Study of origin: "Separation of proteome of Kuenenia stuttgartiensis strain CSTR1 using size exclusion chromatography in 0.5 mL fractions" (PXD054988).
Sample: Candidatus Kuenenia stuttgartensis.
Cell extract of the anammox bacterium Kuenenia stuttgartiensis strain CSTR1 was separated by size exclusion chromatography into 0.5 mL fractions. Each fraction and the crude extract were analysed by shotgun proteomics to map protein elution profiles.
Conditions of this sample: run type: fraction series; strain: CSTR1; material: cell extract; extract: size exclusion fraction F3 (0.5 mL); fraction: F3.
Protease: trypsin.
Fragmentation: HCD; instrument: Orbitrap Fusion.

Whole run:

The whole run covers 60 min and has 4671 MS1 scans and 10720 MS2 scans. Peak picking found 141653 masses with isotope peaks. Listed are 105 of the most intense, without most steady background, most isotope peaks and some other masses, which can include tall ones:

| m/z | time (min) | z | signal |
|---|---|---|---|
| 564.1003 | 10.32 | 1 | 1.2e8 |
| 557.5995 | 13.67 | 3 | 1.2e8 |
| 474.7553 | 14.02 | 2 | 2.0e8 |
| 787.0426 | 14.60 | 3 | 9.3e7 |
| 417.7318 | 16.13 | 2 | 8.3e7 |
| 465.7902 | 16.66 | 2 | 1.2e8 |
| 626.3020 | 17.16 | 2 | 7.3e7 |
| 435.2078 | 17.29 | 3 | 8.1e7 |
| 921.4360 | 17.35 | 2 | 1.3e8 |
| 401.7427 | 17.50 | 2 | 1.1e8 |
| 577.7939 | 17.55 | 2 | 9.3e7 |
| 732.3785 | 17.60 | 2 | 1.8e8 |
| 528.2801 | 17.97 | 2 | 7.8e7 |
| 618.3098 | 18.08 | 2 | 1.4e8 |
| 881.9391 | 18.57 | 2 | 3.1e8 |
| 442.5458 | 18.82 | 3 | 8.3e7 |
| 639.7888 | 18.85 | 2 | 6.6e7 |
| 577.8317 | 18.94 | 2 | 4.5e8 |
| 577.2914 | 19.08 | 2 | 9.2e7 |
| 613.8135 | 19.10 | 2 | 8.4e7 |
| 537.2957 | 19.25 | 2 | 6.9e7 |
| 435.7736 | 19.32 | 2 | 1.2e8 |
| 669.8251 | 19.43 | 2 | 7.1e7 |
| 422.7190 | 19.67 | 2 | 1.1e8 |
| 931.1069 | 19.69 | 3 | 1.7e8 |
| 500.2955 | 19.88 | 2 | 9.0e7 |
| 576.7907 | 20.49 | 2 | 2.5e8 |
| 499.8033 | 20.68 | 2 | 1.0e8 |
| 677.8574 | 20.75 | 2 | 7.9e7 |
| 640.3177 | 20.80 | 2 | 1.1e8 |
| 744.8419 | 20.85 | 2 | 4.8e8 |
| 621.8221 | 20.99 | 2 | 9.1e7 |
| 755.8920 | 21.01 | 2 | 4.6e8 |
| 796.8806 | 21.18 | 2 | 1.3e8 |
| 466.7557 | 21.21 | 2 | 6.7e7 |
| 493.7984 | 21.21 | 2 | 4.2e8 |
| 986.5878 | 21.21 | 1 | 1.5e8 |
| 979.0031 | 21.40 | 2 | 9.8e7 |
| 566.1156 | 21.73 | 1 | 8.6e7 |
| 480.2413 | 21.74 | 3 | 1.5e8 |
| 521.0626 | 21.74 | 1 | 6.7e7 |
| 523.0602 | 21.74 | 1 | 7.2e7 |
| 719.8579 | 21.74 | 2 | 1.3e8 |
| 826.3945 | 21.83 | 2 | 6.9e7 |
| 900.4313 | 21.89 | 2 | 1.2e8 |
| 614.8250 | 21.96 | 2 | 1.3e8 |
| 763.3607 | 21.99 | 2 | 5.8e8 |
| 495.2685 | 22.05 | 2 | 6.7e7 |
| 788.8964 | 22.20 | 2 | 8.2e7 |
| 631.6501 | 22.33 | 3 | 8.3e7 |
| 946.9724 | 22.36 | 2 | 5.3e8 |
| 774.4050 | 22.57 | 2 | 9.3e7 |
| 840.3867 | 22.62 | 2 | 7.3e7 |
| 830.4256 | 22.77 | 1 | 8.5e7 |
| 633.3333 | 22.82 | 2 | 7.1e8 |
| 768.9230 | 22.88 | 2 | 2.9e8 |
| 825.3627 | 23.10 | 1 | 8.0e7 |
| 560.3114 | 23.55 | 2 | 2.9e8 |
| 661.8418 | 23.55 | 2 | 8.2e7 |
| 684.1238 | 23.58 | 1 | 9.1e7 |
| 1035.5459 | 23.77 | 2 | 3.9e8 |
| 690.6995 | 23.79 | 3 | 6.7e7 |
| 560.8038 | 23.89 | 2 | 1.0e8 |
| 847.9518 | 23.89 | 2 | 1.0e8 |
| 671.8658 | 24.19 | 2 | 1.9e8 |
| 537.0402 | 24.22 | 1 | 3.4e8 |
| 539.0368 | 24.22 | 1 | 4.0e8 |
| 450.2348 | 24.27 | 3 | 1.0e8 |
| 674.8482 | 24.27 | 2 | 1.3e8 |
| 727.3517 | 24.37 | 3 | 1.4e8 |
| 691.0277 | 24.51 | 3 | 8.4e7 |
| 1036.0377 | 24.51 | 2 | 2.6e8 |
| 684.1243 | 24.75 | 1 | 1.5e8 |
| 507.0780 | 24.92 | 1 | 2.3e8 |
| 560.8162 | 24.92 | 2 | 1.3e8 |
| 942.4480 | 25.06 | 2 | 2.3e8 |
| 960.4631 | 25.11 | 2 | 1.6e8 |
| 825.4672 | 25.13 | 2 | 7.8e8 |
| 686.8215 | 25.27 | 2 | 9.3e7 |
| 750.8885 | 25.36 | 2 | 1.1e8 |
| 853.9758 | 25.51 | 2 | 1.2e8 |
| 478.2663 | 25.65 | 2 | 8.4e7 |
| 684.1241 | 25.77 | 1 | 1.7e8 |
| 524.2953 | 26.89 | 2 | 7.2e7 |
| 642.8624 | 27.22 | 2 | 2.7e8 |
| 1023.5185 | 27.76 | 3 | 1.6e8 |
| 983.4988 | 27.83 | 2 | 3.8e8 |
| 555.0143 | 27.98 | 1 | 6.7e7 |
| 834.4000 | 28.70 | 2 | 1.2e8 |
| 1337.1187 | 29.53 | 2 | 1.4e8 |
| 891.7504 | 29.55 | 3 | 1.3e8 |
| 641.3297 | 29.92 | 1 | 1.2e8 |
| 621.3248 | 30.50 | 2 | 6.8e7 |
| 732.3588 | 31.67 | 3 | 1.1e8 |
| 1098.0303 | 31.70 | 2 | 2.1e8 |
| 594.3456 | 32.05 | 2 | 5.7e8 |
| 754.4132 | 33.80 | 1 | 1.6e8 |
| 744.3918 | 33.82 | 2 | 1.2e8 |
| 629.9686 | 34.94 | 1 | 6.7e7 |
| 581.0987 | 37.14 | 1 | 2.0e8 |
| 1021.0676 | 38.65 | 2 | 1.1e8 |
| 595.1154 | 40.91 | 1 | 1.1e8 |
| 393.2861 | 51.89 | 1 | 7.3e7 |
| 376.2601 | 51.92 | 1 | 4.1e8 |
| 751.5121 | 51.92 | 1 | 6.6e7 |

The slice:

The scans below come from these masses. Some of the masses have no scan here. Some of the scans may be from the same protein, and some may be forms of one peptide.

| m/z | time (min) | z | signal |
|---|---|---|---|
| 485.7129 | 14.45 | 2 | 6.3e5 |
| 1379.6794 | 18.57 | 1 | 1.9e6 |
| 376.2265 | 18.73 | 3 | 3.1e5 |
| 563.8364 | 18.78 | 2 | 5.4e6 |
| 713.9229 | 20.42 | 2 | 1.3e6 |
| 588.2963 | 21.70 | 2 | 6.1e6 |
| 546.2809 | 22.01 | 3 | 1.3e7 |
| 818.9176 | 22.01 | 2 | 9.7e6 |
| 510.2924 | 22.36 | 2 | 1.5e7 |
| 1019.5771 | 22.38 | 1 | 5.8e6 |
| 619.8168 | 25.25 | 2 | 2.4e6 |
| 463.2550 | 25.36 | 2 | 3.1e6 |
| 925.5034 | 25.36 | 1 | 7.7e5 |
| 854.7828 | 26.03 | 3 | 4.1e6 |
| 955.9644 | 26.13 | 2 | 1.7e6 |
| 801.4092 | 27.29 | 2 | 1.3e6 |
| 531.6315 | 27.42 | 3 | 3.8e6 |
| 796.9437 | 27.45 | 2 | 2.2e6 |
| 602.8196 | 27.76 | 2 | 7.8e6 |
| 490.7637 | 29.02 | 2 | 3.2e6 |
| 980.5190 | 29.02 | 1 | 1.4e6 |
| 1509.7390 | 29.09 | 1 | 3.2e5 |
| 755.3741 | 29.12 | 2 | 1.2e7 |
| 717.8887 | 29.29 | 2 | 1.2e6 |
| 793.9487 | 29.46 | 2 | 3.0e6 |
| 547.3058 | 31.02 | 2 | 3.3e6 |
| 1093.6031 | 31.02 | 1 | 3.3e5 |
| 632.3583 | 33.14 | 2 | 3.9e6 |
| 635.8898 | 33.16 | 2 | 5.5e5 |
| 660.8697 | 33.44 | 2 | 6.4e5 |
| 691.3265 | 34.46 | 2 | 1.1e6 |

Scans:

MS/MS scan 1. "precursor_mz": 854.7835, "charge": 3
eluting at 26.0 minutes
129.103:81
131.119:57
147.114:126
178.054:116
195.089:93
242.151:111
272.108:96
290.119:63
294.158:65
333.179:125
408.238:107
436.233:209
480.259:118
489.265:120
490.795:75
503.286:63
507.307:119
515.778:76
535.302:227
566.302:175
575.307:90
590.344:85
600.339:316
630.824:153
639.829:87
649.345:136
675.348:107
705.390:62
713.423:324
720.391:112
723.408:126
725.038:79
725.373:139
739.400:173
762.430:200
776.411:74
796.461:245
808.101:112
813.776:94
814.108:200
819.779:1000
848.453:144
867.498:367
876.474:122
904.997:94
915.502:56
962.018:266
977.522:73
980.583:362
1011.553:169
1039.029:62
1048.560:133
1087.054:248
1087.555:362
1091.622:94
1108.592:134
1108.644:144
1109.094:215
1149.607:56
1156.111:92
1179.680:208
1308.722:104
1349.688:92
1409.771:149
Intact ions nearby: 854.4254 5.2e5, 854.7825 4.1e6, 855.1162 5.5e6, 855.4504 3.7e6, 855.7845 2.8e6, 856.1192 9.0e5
Peptide call: no reliable match

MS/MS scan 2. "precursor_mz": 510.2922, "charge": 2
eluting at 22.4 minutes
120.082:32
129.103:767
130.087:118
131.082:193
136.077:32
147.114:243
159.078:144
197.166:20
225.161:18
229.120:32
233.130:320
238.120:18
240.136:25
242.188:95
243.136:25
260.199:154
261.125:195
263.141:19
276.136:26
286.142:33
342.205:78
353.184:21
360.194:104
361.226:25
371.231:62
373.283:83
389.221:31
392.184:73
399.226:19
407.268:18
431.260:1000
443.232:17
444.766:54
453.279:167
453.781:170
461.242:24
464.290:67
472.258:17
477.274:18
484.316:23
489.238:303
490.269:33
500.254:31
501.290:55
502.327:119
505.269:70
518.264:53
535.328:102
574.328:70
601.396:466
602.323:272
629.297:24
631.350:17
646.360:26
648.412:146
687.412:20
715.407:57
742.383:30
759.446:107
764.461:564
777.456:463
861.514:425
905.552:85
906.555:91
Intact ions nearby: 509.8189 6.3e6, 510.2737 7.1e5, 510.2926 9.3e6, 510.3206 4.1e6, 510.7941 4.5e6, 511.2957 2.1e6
Peptide call: GTPYVEIIK
Reliability: 0.99
Protein: Universal stress protein (KsCSTR_42110, Q1PXH6, Kuenenia stuttgartiensis)
What each peak is:
147.114,y1 +K
260.199,y2 +I
373.283,y3 +I
502.327,y4 +E
601.396,y5 +V
764.461,y6 +Y
861.514,y7 +P
431.260,y7^2+
159.078,b2 +GT
518.264,b5 +PYV
129.103,y1-18
130.087,y1-17
484.316,y4-18
238.120,b3-18
500.254,b5-18
629.297,b6-18
742.383,b7-18
131.082,a2
490.269,a5
501.290,precursor-18^2+
229.120,int VE
233.130,int PY-28
243.136,int EI
261.125,int PY
263.141,int YV
342.205,int VEI
360.194,int PYV
392.184,int YVE
461.242,int TPYV
489.238,int PYVE
505.269,int YVEI
602.323,int PYVEI
715.407,int PYVEII
136.077,immonium Y
Likely co-fragmented peptide: IKELAGFIK (2+, m/z 509.82): b2 242.188, b3 371.231, y3 407.268, y4 464.290, y5 535.328, y6 648.412, b7 759.446, y7 777.456, y8 905.552

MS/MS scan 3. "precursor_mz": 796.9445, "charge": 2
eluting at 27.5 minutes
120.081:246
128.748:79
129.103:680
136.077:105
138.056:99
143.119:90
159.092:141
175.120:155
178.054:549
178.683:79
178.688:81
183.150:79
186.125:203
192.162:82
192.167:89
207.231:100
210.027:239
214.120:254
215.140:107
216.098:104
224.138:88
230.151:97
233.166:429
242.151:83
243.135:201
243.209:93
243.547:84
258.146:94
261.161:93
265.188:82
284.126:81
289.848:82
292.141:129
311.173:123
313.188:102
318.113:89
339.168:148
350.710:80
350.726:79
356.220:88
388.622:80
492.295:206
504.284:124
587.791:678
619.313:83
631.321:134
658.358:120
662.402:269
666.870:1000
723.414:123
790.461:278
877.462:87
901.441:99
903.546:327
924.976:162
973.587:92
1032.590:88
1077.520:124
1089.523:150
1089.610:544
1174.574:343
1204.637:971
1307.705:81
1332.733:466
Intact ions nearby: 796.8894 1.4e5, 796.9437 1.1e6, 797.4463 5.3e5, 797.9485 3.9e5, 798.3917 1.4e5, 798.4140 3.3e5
Peptide call: FIKDGELQGIGFIR
Reliability: 0.99
Protein: Putative Na(+)-translocating NADH-quinone reductase subunit C (NqrC, Q1Q256, Kuenenia stuttgartiensis)
What each peak is:
175.120,y1 +R
492.295,y4 +GFI
662.402,y6 +GI
790.461,y7 +Q
903.546,y8 +L
1032.590,y9 +E
1089.610,y10 +G
1204.637,y11 +D
1332.733,y12 +K
666.870,y12^2+
723.414,y13^2+ +I
261.161,b2 +FI
504.284,b4 +KD
658.358,y12-17^2+
233.166,a2
215.140,int EL-28
242.151,int LQ
243.135,int EL
120.081,immonium F

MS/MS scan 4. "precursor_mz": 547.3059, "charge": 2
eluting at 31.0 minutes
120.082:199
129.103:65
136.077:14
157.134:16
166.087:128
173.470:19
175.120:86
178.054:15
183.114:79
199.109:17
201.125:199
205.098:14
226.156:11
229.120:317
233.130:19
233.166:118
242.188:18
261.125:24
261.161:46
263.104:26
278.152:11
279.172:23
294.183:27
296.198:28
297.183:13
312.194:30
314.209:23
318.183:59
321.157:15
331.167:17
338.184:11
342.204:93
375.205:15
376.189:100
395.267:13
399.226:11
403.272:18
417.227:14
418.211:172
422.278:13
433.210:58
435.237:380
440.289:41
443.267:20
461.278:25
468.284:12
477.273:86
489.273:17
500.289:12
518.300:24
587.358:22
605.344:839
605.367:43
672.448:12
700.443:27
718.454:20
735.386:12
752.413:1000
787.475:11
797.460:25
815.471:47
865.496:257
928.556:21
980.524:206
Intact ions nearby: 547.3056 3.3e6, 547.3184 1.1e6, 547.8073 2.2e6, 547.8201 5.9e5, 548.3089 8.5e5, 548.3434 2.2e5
Peptide call: LDIFGIPYR
Reliability: 0.99
Protein: Putative Na(+)-translocating NADH-quinone reductase subunit C (NqrC, Q1Q256, Kuenenia stuttgartiensis)
What each peak is:
175.120,y1 +R
338.184,y2 +Y
435.237,y3 +P
605.344,y5 +GI
752.413,y6 +F
865.496,y7 +I
980.524,y8 +D
229.120,b2 +LD
342.204,b3 +I
489.273,b4 +F
321.157,y2-17
417.227,y3-18
418.211,y3-17
735.386,y6-17
201.125,a2
314.209,a3
461.278,a4
205.098,int FG
233.130,int PY-28
233.166,int IF-28
261.125,int PY
261.161,int IF
318.183,int IFG
376.189,int DIF
433.210,int DIFG
120.082,immonium F
136.077,immonium Y

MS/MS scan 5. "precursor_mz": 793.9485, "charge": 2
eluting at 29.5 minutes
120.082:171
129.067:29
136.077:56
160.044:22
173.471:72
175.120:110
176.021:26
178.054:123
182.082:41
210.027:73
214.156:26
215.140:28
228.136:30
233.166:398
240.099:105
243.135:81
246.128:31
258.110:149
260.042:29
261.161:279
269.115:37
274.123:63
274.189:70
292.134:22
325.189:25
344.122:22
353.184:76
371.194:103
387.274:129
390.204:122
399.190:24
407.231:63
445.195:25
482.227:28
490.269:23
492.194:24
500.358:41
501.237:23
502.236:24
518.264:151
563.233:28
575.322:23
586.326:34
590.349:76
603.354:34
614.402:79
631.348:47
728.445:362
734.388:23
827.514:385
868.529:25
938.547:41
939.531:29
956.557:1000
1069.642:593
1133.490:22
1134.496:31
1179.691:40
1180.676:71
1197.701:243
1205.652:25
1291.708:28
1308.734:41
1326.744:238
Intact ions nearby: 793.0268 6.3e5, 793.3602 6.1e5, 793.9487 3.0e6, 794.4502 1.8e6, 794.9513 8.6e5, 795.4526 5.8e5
Peptide call: FLEQIEVNNIIVR
Reliability: 0.99
Protein: Universal stress protein (KsCSTR_42110, Q1PXH6, Kuenenia stuttgartiensis)
What each peak is:
175.120,y1 +R
274.189,y2 +V
387.274,y3 +I
500.358,y4 +I
614.402,y5 +N
728.445,y6 +N
827.514,y7 +V
956.557,y8 +E
1069.642,y9 +I
1197.701,y10 +Q
1326.744,y11 +E
261.161,b2 +FL
390.204,b3 +E
518.264,b4 +Q
631.348,b5 +I
938.547,y8-18
939.531,y8-17
1179.691,y10-18
1180.676,y10-17
590.349,y10-18^2+
1308.734,y11-18
501.237,b4-17
233.166,a2
490.269,a4
603.354,a5
215.140,int LE-28
228.136,int NI
240.099,int EQ-18
243.135,int LE
258.110,int EQ
353.184,int LEQ-18
371.194,int LEQ
120.082,immonium F

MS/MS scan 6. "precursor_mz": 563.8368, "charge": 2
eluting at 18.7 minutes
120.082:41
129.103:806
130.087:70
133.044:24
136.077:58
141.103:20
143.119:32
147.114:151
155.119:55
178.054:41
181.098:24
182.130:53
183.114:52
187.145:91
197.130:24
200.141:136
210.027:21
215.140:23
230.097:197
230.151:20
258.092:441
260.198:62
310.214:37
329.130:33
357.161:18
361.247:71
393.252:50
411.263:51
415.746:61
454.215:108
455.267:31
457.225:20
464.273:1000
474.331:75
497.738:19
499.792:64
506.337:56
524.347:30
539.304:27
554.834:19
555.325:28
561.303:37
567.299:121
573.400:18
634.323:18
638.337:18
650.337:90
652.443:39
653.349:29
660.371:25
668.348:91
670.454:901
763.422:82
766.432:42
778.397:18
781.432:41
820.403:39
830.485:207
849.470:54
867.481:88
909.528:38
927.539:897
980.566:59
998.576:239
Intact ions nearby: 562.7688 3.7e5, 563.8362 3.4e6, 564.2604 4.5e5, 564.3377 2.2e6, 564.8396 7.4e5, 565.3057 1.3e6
Peptide call: KAPC(cam)PVLTIK
Reliability: 0.99
Protein: Universal stress protein (KsCSTR_42110, Q1PXH6, Kuenenia stuttgartiensis)
What each peak is:
147.114,y1 +K
260.198,y2 +I
361.247,y3 +T
474.331,y4 +L
573.400,y5 +V
670.454,y6 +P
830.485,y7 +C(cam)
415.746,y7^2+
927.539,y8 +P
464.273,y8^2+
998.576,y9 +A
499.792,y9^2+
200.141,b2 +KA
457.225,b4 +PC(cam)
653.349,b6 +PV
766.432,b7 +L
867.481,b8 +T
980.566,b9 +I
129.103,y1-18
130.087,y1-17
652.443,y6-18
909.528,y8-18
455.267,y8-18^2+
182.130,b2-18
183.114,b2-17
849.470,b8-18
554.834,precursor-18^2+
555.325,precursor-17^2+
187.145,int LT-28
197.130,int PV
215.140,int LT
230.097,int PC(cam)-28
258.092,int PC(cam)
310.214,int PVL
329.130,int APC(cam)
357.161,int C(cam)PV
411.263,int PVLT
454.215,int PC(cam)PV
524.347,int PVLTI
567.299,int PC(cam)PVL
668.348,int PC(cam)PVLT
133.044,immonium C(cam)

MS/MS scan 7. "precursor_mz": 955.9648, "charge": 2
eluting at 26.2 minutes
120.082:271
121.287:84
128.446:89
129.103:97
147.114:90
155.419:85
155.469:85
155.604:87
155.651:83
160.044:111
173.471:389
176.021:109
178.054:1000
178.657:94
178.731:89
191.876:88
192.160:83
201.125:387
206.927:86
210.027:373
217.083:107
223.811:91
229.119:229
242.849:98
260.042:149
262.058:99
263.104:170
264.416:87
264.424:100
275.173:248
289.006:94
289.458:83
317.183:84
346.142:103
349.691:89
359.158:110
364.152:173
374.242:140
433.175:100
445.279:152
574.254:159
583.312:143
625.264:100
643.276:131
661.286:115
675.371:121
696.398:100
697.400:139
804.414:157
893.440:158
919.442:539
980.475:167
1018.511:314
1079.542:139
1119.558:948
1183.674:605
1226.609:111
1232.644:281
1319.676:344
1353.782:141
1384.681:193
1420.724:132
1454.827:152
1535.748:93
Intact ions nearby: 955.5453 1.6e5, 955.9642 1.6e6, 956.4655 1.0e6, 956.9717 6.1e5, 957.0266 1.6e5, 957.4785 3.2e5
Peptide call: EVFDTSITVDETEAVGAK
Reliability: 0.99
Protein: Putative Na(+)-translocating NADH-quinone reductase subunit C (NqrC, Q1Q256, Kuenenia stuttgartiensis)
What each peak is:
147.114,y1 +K
275.173,y3 +GA
374.242,y4 +V
445.279,y5 +A
675.371,y7 +TE
804.414,y8 +E
919.442,y9 +D
1018.511,y10 +V
1119.558,y11 +T
1232.644,y12 +I
1319.676,y13 +S
1420.724,y14 +T
1535.748,y15 +D
229.119,b2 +EV
129.103,y1-18
574.254,b5-18
661.286,b6-18
201.125,a2
217.083,int DT
263.104,int FD
346.142,int FDT-18
364.152,int FDT
120.082,immonium F

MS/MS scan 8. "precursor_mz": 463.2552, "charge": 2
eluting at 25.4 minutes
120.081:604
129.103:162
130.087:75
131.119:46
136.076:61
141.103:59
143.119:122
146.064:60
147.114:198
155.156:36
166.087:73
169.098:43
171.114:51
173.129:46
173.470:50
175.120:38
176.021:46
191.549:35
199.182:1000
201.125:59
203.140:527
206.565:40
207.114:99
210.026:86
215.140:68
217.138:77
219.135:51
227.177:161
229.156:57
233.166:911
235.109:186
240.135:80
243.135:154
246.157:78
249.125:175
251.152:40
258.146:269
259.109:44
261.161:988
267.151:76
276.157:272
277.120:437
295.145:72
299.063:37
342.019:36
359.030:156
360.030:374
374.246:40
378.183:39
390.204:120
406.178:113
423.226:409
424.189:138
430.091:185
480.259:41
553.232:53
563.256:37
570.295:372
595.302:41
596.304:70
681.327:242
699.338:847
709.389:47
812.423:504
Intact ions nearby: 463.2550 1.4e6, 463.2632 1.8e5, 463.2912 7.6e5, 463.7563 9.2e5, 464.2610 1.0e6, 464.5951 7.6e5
Peptide call: IIEFFEK
Reliability: 0.85
Could also be: LLEFFEK (0.10)
These differ only by I and L, which have the same mass.
Protein: Ferric uptake regulation protein (fur, Q1Q1K7, Kuenenia stuttgartiensis)
What each peak is under the best match:
147.114,y1 +K
276.157,y2 +E
423.226,y3 +F
570.295,y4 +F
699.338,y5 +E
812.423,y6 +I
227.177,b2 +II
129.103,y1-18
130.087,y1-17
258.146,y2-18
681.327,y5-18
199.182,a2
215.140,int IE-28
243.135,int IE
249.125,int EF-28
259.109,int EF-18
267.151,int FF-28
277.120,int EF
295.145,int FF
390.204,int IEF
406.178,int EFF-18
424.189,int EFF
553.232,int EFFE
120.081,immonium F

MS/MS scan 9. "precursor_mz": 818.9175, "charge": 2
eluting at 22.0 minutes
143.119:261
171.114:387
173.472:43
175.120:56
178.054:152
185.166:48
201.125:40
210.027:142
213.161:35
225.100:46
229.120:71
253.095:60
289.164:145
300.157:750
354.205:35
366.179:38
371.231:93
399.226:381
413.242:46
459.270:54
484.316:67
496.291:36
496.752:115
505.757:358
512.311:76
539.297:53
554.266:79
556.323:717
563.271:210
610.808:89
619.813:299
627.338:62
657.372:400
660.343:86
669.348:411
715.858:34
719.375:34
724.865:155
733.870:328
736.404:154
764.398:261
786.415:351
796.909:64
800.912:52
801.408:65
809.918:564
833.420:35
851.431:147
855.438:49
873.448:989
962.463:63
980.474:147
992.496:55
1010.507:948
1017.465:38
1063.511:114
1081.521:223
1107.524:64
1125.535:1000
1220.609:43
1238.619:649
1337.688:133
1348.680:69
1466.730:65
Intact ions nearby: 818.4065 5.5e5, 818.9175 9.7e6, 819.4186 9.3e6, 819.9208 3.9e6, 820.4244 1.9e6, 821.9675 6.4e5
Peptide call: GIEVLDHSETPGLGGR
Reliability: 0.99
Protein: Putative Na(+)-translocating NADH-quinone reductase subunit C (NqrC, Q1Q256, Kuenenia stuttgartiensis)
What each peak is:
175.120,y1 +R
289.164,y3 +GG
459.270,y5 +GL
556.323,y6 +P
657.372,y7 +T
786.415,y8 +E
873.448,y9 +S
1010.507,y10 +H
505.757,y10^2+
1125.535,y11 +D
563.271,y11^2+
1238.619,y12 +L
619.813,y12^2+
1337.688,y13 +V
669.348,y13^2+
1466.730,y14 +E
733.870,y14^2+
171.114,b2 +GI
300.157,b3 +E
399.226,b4 +V
512.311,b5 +L
627.338,b6 +D
764.398,b7 +H
851.431,b8 +S
980.474,b9 +E
1081.521,b10 +T
1348.680,b13 +PGL
539.297,y6-17
855.438,y9-18
992.496,y10-18
496.752,y10-18^2+
1107.524,y11-18
554.266,y11-18^2+
1220.609,y12-18
610.808,y12-18^2+
660.343,y13-18^2+
724.865,y14-18^2+
833.420,b8-18
962.463,b9-18
1063.511,b10-18
143.119,a2
371.231,a4
484.316,a5
736.404,a7
809.918,precursor-18^2+
185.166,int VL-28
201.125,int EV-28
213.161,int VL
225.100,int HS
229.120,int EV
253.095,int DH
366.179,int LDH

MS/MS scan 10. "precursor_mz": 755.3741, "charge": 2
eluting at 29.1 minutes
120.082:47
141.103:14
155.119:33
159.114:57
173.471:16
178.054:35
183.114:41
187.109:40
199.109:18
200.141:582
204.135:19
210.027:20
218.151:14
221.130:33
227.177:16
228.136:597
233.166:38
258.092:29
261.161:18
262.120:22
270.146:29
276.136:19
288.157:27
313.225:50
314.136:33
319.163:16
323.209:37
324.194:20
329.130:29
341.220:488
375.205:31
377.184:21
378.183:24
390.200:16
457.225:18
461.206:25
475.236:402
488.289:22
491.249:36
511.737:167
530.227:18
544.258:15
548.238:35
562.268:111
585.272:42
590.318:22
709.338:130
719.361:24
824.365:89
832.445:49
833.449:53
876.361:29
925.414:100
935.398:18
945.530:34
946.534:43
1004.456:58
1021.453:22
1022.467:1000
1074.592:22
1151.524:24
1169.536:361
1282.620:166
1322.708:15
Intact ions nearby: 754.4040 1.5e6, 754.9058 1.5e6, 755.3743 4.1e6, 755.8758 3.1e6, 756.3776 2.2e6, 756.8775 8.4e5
Peptide call: NILFPTDFSPC(cam)AK
Reliability: 0.99
Protein: Universal stress protein (KsCSTR_42110, Q1PXH6, Kuenenia stuttgartiensis)
What each peak is:
218.151,y2 +AK
378.183,y3 +C(cam)
475.236,y4 +P
562.268,y5 +S
709.338,y6 +F
824.365,y7 +D
925.414,y8 +T
1022.467,y9 +P
511.737,y9^2+
1169.536,y10 +F
585.272,y10^2+
1282.620,y11 +L
228.136,b2 +NI
341.220,b3 +L
488.289,b4 +F
457.225,y4-18
544.258,y5-18
1004.456,y9-18
1151.524,y10-18
323.209,b3-18
324.194,b3-17
200.141,a2
313.225,a3
199.109,int PT
227.177,int IL
233.166,int LF-28
258.092,int PC(cam)
261.161,int LF
314.136,int PTD
329.130,int PC(cam)A
461.206,int FPTD
548.238,int PTDFS
120.082,immonium F

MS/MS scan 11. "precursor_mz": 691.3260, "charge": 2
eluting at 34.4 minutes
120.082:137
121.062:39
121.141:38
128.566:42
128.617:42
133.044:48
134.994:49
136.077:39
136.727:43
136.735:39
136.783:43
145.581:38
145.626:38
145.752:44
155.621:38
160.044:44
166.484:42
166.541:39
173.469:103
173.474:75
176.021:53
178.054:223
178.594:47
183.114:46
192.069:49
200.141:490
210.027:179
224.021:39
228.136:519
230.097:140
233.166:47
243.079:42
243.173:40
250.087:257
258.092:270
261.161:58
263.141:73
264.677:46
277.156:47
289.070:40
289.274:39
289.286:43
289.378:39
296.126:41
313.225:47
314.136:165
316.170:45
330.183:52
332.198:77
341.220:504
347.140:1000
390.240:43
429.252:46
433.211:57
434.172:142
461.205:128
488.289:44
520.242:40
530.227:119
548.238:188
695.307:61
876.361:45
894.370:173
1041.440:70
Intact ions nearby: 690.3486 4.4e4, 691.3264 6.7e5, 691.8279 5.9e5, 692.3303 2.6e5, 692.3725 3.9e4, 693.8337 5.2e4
Against scan 10, the neutral mass is about 128.10 Da lighter. Recurring here: scan 10's b2, b3 and b4. Moved by the same mass: that scan's y3 to 250.087 (y2 here), y4 to 347.140 (y3 here), y5 to 434.172 (y4 here), y9 to 894.370 (y8 here), y10 to 1041.440 (y9 here).
Peptide call: NILFPTDFSPC(cam)A
Reliability: 0.99
Protein: Universal stress protein (KsCSTR_42110, Q1PXH6, Kuenenia stuttgartiensis)
What each peak is:
250.087,y2 +C(cam)A
347.140,y3 +P
434.172,y4 +S
894.370,y8
1041.440,y9 +F
228.136,b2 +NI
341.220,b3 +L
488.289,b4 +F
876.361,y8-18
200.141,a2
313.225,a3
230.097,int PC(cam)-28
233.166,int LF-28
258.092,int PC(cam)
261.161,int LF
296.126,int PTD-18
314.136,int PTD
461.205,int FPTD
548.238,int PTDFS
120.082,immonium F
133.044,immonium C(cam)

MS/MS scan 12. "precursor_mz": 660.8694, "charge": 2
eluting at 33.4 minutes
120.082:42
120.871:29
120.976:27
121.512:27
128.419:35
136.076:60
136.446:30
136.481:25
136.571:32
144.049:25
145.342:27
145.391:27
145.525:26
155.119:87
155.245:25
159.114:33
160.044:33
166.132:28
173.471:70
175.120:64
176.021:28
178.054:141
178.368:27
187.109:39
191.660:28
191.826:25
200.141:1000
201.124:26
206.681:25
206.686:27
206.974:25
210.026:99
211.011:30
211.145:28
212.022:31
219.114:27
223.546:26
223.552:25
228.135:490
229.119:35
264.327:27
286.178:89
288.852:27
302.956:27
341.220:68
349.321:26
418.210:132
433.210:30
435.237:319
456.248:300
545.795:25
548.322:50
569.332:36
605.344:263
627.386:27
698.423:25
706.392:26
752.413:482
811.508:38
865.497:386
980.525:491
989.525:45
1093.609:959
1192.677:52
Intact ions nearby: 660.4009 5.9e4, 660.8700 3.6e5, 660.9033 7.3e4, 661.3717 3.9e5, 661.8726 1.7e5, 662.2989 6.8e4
Against scan 4, the neutral mass is about 227.13 Da heavier. The peaks in common include scan 4's y1, y3, y5, y6, y7 and y8. Shifted by that mass: that scan's b2 to 456.248 (b4 here), b3 to 569.332 (b5 here).
Peptide call: (cam)-AVLDIFGIPYR
Reliability: 0.85
Could also be: something unlisted (0.15)
Protein: Putative Na(+)-translocating NADH-quinone reductase subunit C (NqrC, Q1Q256, Kuenenia stuttgartiensis)
What each peak is:
175.120,y1 +R
435.237,y3 +PY
548.322,y4 +I
605.344,y5 +G
752.413,y6 +F
865.497,y7 +I
980.525,y8 +D
1093.609,y9 +L
1192.677,y10 +V
228.135,b2 +(cam)-AV
341.220,b3 +L
456.248,b4 +D
569.332,b5 +I
418.210,y3-17
200.141,a2
201.124,int LD-28
211.145,int IP
229.119,int LD
433.210,int DIFG
120.082,immonium F
136.076,immonium Y

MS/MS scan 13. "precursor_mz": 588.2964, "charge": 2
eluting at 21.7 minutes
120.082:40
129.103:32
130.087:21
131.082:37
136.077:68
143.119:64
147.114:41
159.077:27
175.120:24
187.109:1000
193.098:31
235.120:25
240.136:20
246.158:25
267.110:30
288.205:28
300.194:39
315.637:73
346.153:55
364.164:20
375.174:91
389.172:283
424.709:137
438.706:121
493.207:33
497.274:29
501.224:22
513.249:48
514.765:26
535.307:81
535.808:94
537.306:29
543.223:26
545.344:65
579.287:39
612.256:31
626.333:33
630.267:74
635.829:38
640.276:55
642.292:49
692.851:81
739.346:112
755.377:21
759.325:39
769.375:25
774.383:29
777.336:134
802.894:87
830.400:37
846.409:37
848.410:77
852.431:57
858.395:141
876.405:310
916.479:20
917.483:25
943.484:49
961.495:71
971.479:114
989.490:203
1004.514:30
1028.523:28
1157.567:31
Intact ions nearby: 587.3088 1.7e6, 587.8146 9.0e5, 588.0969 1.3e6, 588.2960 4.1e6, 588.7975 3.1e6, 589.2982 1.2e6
Peptide call: HPEHEFVIPA
Reliability: 0.99
Protein: Universal stress protein (KsCSTR_42110, Q1PXH6, Kuenenia stuttgartiensis)
What each peak is:
187.109,y2 +PA
300.194,y3 +I
235.120,b2 +HP
364.164,b3 +E
501.224,b4 +H
630.267,b5 +E
315.637,b5^2+
777.336,b6 +F
389.172,b6^2+
876.405,b7 +V
438.706,b7^2+
989.490,b8 +I
346.153,b3-18
612.256,b5-18
759.325,b6-18
858.395,b7-18
971.479,b8-18
848.410,a7
961.495,a8
267.110,int EH
493.207,int PEHE
513.249,int HEFV
543.223,int EHEF
640.276,int PEHEF
739.346,int PEHEFV
120.082,immonium F

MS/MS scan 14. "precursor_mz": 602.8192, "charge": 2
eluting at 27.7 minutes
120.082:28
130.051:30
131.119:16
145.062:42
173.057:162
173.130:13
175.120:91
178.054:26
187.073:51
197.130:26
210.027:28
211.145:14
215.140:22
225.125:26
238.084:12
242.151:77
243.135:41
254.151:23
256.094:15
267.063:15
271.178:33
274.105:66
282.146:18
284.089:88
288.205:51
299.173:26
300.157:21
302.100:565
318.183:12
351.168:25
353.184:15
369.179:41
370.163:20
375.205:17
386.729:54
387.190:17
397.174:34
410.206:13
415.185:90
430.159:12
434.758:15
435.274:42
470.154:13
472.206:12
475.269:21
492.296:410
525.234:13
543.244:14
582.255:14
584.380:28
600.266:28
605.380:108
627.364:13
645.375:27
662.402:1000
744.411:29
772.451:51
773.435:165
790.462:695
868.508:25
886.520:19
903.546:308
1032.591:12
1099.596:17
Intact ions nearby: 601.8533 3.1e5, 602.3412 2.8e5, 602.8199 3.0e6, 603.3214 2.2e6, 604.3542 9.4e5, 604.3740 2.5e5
Relative to scan 3, this peptide measures about 388.25 Da lighter. Shared peaks include scan 3's y1, y4, y6, y7, y8 and y9.
Peptide call: DGELQGIGFIR
Reliability: 0.99
Protein: Putative Na(+)-translocating NADH-quinone reductase subunit C (NqrC, Q1Q256, Kuenenia stuttgartiensis)
What each peak is:
175.120,y1 +R
288.205,y2 +I
435.274,y3 +F
492.296,y4 +G
605.380,y5 +I
662.402,y6 +G
790.462,y7 +Q
903.546,y8 +L
1032.591,y9 +E
173.057,b2 +DG
302.100,b3 +E
415.185,b4 +L
543.244,b5 +Q
600.266,b6 +G
271.178,y2-17
475.269,y4-17
645.375,y6-17
773.435,y7-17
886.520,y8-17
284.089,b3-18
397.174,b4-18
525.234,b5-18
582.255,b6-18
145.062,a2
274.105,a3
387.190,a4
187.073,int GE
215.140,int EL-28
225.125,int EL-18
242.151,int LQ
243.135,int EL
282.146,int GEL-18
299.173,int LQG
300.157,int GEL
318.183,int IGF
375.205,int GIGF
120.082,immonium F

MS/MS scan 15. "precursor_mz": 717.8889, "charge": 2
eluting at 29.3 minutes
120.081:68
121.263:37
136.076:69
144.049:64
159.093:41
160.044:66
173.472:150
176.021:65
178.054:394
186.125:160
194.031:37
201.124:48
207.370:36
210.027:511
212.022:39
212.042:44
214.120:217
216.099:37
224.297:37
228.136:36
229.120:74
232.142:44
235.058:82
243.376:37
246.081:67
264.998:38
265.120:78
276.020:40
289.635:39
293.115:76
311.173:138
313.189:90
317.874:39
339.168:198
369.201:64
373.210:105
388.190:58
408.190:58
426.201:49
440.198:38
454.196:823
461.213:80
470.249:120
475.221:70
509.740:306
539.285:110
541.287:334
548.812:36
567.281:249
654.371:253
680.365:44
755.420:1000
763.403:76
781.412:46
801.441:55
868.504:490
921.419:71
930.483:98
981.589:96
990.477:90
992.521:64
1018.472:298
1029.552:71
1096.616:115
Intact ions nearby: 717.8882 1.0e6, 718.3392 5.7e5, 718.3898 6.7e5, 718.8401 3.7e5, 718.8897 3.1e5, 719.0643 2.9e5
Peptide call: (pyro)-QNIDLITIATHGR
Reliability: 0.99
Protein: Universal stress protein (KsCSTR_42110, Q1PXH6, Kuenenia stuttgartiensis)
What each peak is:
232.142,y2 +GR
369.201,y3 +H
470.249,y4 +T
541.287,y5 +A
654.371,y6 +I
755.420,y7 +T
868.504,y8 +I
981.589,y9 +L
1096.616,y10 +D
548.812,y10^2+
339.168,b3 +(pyro)-QNI
454.196,b4 +D
567.281,b5 +L
680.365,b6 +I
781.412,b7 +T
763.403,b7-18
311.173,a3
426.201,a4
539.285,a5
201.124,int ID-28
228.136,int NI
229.120,int ID

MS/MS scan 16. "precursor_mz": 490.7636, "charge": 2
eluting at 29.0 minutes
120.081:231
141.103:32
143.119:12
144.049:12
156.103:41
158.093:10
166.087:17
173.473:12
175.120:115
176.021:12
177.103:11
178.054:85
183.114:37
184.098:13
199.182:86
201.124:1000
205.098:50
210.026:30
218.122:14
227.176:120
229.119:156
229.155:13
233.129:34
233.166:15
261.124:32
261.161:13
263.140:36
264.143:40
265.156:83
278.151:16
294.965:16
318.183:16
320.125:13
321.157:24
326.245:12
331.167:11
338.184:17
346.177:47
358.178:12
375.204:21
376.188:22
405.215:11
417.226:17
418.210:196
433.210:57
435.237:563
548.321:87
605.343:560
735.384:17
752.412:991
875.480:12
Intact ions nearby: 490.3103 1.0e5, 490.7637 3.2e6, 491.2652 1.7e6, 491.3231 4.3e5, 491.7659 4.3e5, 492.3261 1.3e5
Relative to scan 4, this peptide measures about 113.08 Da lighter. Shared peaks include scan 4's y1, y2, y3, y5 and y6. Shifted by that mass: scan 4's b3 to 229.119 (b2 here), b4 to 376.188 (b3 here).
Peptide call: DIFGIPYR
Reliability: 0.99
Protein: Putative Na(+)-translocating NADH-quinone reductase subunit C (NqrC, Q1Q256, Kuenenia stuttgartiensis)
What each peak is:
175.120,y1 +R
338.184,y2 +Y
435.237,y3 +P
548.321,y4 +I
605.343,y5 +G
752.412,y6 +F
229.119,b2 +DI
376.188,b3 +F
433.210,b4 +G
158.093,y1-17
321.157,y2-17
417.226,y3-18
418.210,y3-17
735.384,y6-17
358.178,b3-18
201.124,a2
405.215,a4
177.103,int FG-28
205.098,int FG
233.129,int PY-28
233.166,int IF-28
261.124,int PY
261.161,int IF
318.183,int IFG
120.081,immonium F

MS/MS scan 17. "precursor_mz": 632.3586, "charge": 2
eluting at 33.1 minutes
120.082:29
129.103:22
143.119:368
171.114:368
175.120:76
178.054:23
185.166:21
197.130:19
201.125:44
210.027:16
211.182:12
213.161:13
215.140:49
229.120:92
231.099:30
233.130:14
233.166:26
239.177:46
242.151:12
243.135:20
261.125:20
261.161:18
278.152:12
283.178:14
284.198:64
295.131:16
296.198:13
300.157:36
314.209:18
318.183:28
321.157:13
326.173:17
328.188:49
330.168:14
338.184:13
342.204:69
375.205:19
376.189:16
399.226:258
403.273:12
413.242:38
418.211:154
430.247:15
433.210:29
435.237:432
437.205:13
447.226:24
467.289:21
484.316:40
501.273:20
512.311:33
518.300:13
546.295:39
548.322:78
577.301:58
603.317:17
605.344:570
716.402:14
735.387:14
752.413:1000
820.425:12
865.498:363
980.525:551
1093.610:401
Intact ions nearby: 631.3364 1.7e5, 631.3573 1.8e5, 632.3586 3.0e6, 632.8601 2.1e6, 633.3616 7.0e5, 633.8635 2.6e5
Against scan 12, this peptide measures about 57.02 Da lighter. Recurring here: that scan's y1, y3, y4, y5, y6, y7, y8 and y9. Shifted by that mass: that scan's b2 to 171.114, b3 to 284.198, b4 to 399.226, b5 to 512.311.
Peptide call: AVLDIFGIPYR
Reliability: 0.99
Protein: Putative Na(+)-translocating NADH-quinone reductase subunit C (NqrC, Q1Q256, Kuenenia stuttgartiensis)
What each peak is:
175.120,y1 +R
338.184,y2 +Y
435.237,y3 +P
548.322,y4 +I
605.344,y5 +G
752.413,y6 +F
865.498,y7 +I
980.525,y8 +D
1093.610,y9 +L
171.114,b2 +AV
284.198,b3 +L
399.226,b4 +D
512.311,b5 +I
716.402,b7 +FG
321.157,y2-17
418.211,y3-17
735.387,y6-17
143.119,a2
484.316,a5
185.166,int VL-28
201.125,int LD-28
213.161,int VL
229.120,int LD
233.130,int PY-28
233.166,int IF-28
261.125,int PY
261.161,int IF
318.183,int IFG
328.188,int VLD
342.204,int LDI
376.189,int DIF
433.210,int DIFG
120.082,immonium F

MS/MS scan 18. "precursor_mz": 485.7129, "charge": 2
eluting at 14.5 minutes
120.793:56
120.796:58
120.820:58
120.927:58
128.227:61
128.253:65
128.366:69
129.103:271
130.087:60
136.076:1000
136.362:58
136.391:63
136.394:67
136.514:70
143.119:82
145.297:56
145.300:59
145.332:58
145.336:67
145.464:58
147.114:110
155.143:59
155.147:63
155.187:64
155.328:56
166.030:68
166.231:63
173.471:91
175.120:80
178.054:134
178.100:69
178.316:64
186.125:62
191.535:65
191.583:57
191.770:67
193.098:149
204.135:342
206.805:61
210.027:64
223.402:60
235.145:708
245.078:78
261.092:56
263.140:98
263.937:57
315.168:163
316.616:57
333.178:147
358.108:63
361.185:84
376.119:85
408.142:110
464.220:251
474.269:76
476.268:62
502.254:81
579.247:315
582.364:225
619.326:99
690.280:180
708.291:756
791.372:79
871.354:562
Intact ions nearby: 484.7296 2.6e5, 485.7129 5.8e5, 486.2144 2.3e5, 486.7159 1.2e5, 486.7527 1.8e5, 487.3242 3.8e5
Peptide call: VYEDMEGK
Reliability: 0.99
Protein: Universal stress protein (KsCSTR_42110, Q1PXH6, Kuenenia stuttgartiensis)
What each peak is:
147.114,y1 +K
204.135,y2 +G
333.178,y3 +E
464.220,y4 +M
579.247,y5 +D
708.291,y6 +E
871.354,y7 +Y
263.140,b2 +VY
129.103,y1-18
130.087,y1-17
186.125,y2-18
315.168,y3-18
690.280,y6-18
235.145,a2
245.078,int ED
261.092,int ME
358.108,int EDM-18
376.119,int EDM
408.142,int YED
136.076,immonium Y

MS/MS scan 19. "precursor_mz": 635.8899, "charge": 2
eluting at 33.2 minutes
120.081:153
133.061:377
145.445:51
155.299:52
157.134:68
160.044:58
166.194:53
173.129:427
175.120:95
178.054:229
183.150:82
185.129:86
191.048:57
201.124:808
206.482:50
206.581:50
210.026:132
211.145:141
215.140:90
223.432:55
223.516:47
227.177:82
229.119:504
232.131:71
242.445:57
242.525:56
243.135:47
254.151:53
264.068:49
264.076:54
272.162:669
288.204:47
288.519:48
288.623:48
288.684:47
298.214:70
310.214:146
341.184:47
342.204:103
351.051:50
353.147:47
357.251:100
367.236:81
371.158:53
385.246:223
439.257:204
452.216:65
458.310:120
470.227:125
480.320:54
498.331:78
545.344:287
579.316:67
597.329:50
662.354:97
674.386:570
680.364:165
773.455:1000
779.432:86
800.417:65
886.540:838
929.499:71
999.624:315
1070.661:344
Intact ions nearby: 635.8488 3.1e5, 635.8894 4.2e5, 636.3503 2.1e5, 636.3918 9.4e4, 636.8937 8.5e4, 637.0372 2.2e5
Peptide call: SLALLVESGLLR
Reliability: 0.99
Protein: Ferric uptake regulation protein (fur, Q1Q1K7, Kuenenia stuttgartiensis)
What each peak is:
175.120,y1 +R
288.204,y2 +L
458.310,y4 +GL
545.344,y5 +S
674.386,y6 +E
773.455,y7 +V
886.540,y8 +L
999.624,y9 +L
1070.661,y10 +A
201.124,b2 +SL
272.162,b3 +A
385.246,b4 +L
498.331,b5 +L
254.151,b3-18
367.236,b4-18
480.320,b5-18
173.129,a2
357.251,a4
157.134,int LA-28
185.129,int LA
227.177,int LL
229.119,int VE
298.214,int LAL
342.204,int LVE

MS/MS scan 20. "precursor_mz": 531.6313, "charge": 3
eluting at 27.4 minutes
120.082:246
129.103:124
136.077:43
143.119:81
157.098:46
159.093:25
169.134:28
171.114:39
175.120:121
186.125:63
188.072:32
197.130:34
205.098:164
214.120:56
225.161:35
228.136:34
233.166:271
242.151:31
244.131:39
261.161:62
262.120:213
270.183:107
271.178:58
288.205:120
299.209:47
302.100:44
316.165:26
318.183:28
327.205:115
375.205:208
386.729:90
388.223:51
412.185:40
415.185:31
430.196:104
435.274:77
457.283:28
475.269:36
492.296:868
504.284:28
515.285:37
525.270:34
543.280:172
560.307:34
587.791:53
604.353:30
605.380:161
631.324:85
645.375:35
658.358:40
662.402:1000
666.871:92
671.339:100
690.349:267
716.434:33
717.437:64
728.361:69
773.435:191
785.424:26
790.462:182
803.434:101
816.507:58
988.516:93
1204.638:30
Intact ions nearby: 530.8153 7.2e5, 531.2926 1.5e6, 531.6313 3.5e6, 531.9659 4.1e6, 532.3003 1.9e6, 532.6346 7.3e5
The same neutral mass as scan 3, at another charge and at about the same time. Recurring here: that scan's b2, b4, y1, y4, y6, y7, y11 and y12^2+.
Peptide call: FIKDGELQGIGFIR
Reliability: 0.99
Protein: Putative Na(+)-translocating NADH-quinone reductase subunit C (NqrC, Q1Q256, Kuenenia stuttgartiensis)
What each peak is:
175.120,y1 +R
288.205,y2 +I
435.274,y3 +F
492.296,y4 +G
605.380,y5 +I
662.402,y6 +G
790.462,y7 +Q
1204.638,y11
666.871,y12^2+ +K
261.161,b2 +FI
504.284,b4 +KD
690.349,b6 +GE
803.434,b7 +L
988.516,b9 +QG
271.178,y2-17
475.269,y4-17
645.375,y6-17
773.435,y7-17
658.358,y12-17^2+
186.125,b3-18^2+
244.131,b4-17^2+
785.424,b7-18
233.166,a2
143.119,int GI-28
171.114,int GI
205.098,int GF
228.136,int GIG
242.151,int LQ
302.100,int DGE
318.183,int IGF
375.205,int GIGF
415.185,int DGEL
430.196,int KDGE
120.082,immonium F

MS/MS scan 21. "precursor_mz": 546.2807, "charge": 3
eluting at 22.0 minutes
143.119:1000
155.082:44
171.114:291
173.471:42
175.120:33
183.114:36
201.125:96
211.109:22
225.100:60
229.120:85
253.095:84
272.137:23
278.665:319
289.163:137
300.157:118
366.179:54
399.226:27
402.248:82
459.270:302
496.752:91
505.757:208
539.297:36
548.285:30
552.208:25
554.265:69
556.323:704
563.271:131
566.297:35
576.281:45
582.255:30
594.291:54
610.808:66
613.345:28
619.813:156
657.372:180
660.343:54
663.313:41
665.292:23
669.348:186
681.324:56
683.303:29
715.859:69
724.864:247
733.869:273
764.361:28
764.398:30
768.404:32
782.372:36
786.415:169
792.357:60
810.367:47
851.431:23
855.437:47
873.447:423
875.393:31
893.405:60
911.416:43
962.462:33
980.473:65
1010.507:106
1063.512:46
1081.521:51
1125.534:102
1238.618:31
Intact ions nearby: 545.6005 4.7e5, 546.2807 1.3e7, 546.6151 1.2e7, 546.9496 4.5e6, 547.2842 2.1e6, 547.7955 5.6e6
Same neutral mass as scan 9, at another charge and at about the same time. The peaks in common include scan 9's y10, y10^2+, y11, y11^2+, y12, y12^2+, y13^2+ and y14^2+.
Peptide call: GIEVLDHSETPGLGGR
Reliability: 0.99
Protein: Putative Na(+)-translocating NADH-quinone reductase subunit C (NqrC, Q1Q256, Kuenenia stuttgartiensis)
What each peak is:
175.120,y1 +R
289.163,y3 +GG
402.248,y4 +L
459.270,y5 +G
556.323,y6 +P
278.665,y6^2+
657.372,y7 +T
786.415,y8 +E
873.447,y9 +S
1010.507,y10 +H
505.757,y10^2+
1125.534,y11 +D
563.271,y11^2+
1238.618,y12 +L
619.813,y12^2+
669.348,y13^2+ +V
733.869,y14^2+ +E
171.114,b2 +GI
300.157,b3 +E
399.226,b4 +V
764.398,b7 +LDH
851.431,b8 +S
980.473,b9 +E
1081.521,b10 +T
272.137,y3-17
539.297,y6-17
768.404,y8-18
855.437,y9-18
496.752,y10-18^2+
554.265,y11-18^2+
610.808,y12-18^2+
660.343,y13-18^2+
724.864,y14-18^2+
962.462,b9-18
1063.512,b10-18
143.119,a2
155.082,int PG
201.125,int EV-28
211.109,int EV-18
225.100,int HS
229.120,int EV
253.095,int DH
366.179,int LDH

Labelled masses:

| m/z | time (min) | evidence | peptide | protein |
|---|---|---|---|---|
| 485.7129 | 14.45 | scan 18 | VYEDMEGK | Universal stress protein (Q1PXH6) |
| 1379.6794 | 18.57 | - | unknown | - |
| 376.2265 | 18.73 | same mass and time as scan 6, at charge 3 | KAPC(cam)PVLTIK | Universal stress protein (Q1PXH6) |
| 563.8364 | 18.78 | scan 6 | KAPC(cam)PVLTIK | Universal stress protein (Q1PXH6) |
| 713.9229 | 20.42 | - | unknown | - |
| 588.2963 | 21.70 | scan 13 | HPEHEFVIPA | Universal stress protein (Q1PXH6) |
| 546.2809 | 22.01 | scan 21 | GIEVLDHSETPGLGGR | NqrC |
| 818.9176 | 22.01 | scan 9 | GIEVLDHSETPGLGGR | NqrC |
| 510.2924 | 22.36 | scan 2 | GTPYVEIIK | Universal stress protein (Q1PXH6) |
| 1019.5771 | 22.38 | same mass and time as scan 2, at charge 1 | GTPYVEIIK | Universal stress protein (Q1PXH6) |
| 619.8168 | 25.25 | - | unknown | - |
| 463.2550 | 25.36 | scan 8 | IIEFFEK | fur |
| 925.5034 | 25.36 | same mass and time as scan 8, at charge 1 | IIEFFEK | fur |
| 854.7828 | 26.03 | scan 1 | unknown | - |
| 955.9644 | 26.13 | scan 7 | EVFDTSITVDETEAVGAK | NqrC |
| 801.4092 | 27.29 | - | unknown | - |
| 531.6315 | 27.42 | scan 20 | FIKDGELQGIGFIR | NqrC |
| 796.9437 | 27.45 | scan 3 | FIKDGELQGIGFIR | NqrC |
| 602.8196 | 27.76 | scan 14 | DGELQGIGFIR | NqrC |
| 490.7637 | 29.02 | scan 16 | DIFGIPYR | NqrC |
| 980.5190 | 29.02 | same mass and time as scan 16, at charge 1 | DIFGIPYR | NqrC |
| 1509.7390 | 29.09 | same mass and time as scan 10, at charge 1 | NILFPTDFSPC(cam)AK | Universal stress protein (Q1PXH6) |
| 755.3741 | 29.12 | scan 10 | NILFPTDFSPC(cam)AK | Universal stress protein (Q1PXH6) |
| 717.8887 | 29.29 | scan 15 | (pyro)-QNIDLITIATHGR | Universal stress protein (Q1PXH6) |
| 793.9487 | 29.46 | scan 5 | FLEQIEVNNIIVR | Universal stress protein (Q1PXH6) |
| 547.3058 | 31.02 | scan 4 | LDIFGIPYR | NqrC |
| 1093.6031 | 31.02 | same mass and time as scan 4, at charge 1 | LDIFGIPYR | NqrC |
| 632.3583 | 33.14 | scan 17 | AVLDIFGIPYR | NqrC |
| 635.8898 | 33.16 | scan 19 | SLALLVESGLLR | fur |
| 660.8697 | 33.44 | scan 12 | (cam)-AVLDIFGIPYR | NqrC |
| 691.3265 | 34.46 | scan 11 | NILFPTDFSPC(cam)A | Universal stress protein (Q1PXH6) |

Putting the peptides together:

- Scans 2, 5, 6, 10, 11, 13, 15 and 18: 8 peptides of Universal stress protein (KsCSTR_42110, Q1PXH6, Kuenenia stuttgartiensis). These scans cover residues 6-18, 60-67, 80-101, 106-118 and 136-155 of its 155 residues.
- Scans 3, 4, 7, 9, 12, 14, 16, 17, 20 and 21: 7 peptides of Putative Na(+)-translocating NADH-quinone reductase subunit C (NqrC, Q1Q256, Kuenenia stuttgartiensis). These scans cover residues 47-57, 78-95, 105-118 and 146-161 of its 227 residues.
- Scans 8 and 19: 2 peptides of Ferric uptake regulation protein (fur, Q1Q1K7, Kuenenia stuttgartiensis). These scans cover residues 61-72 and 103-109 of its 150 residues.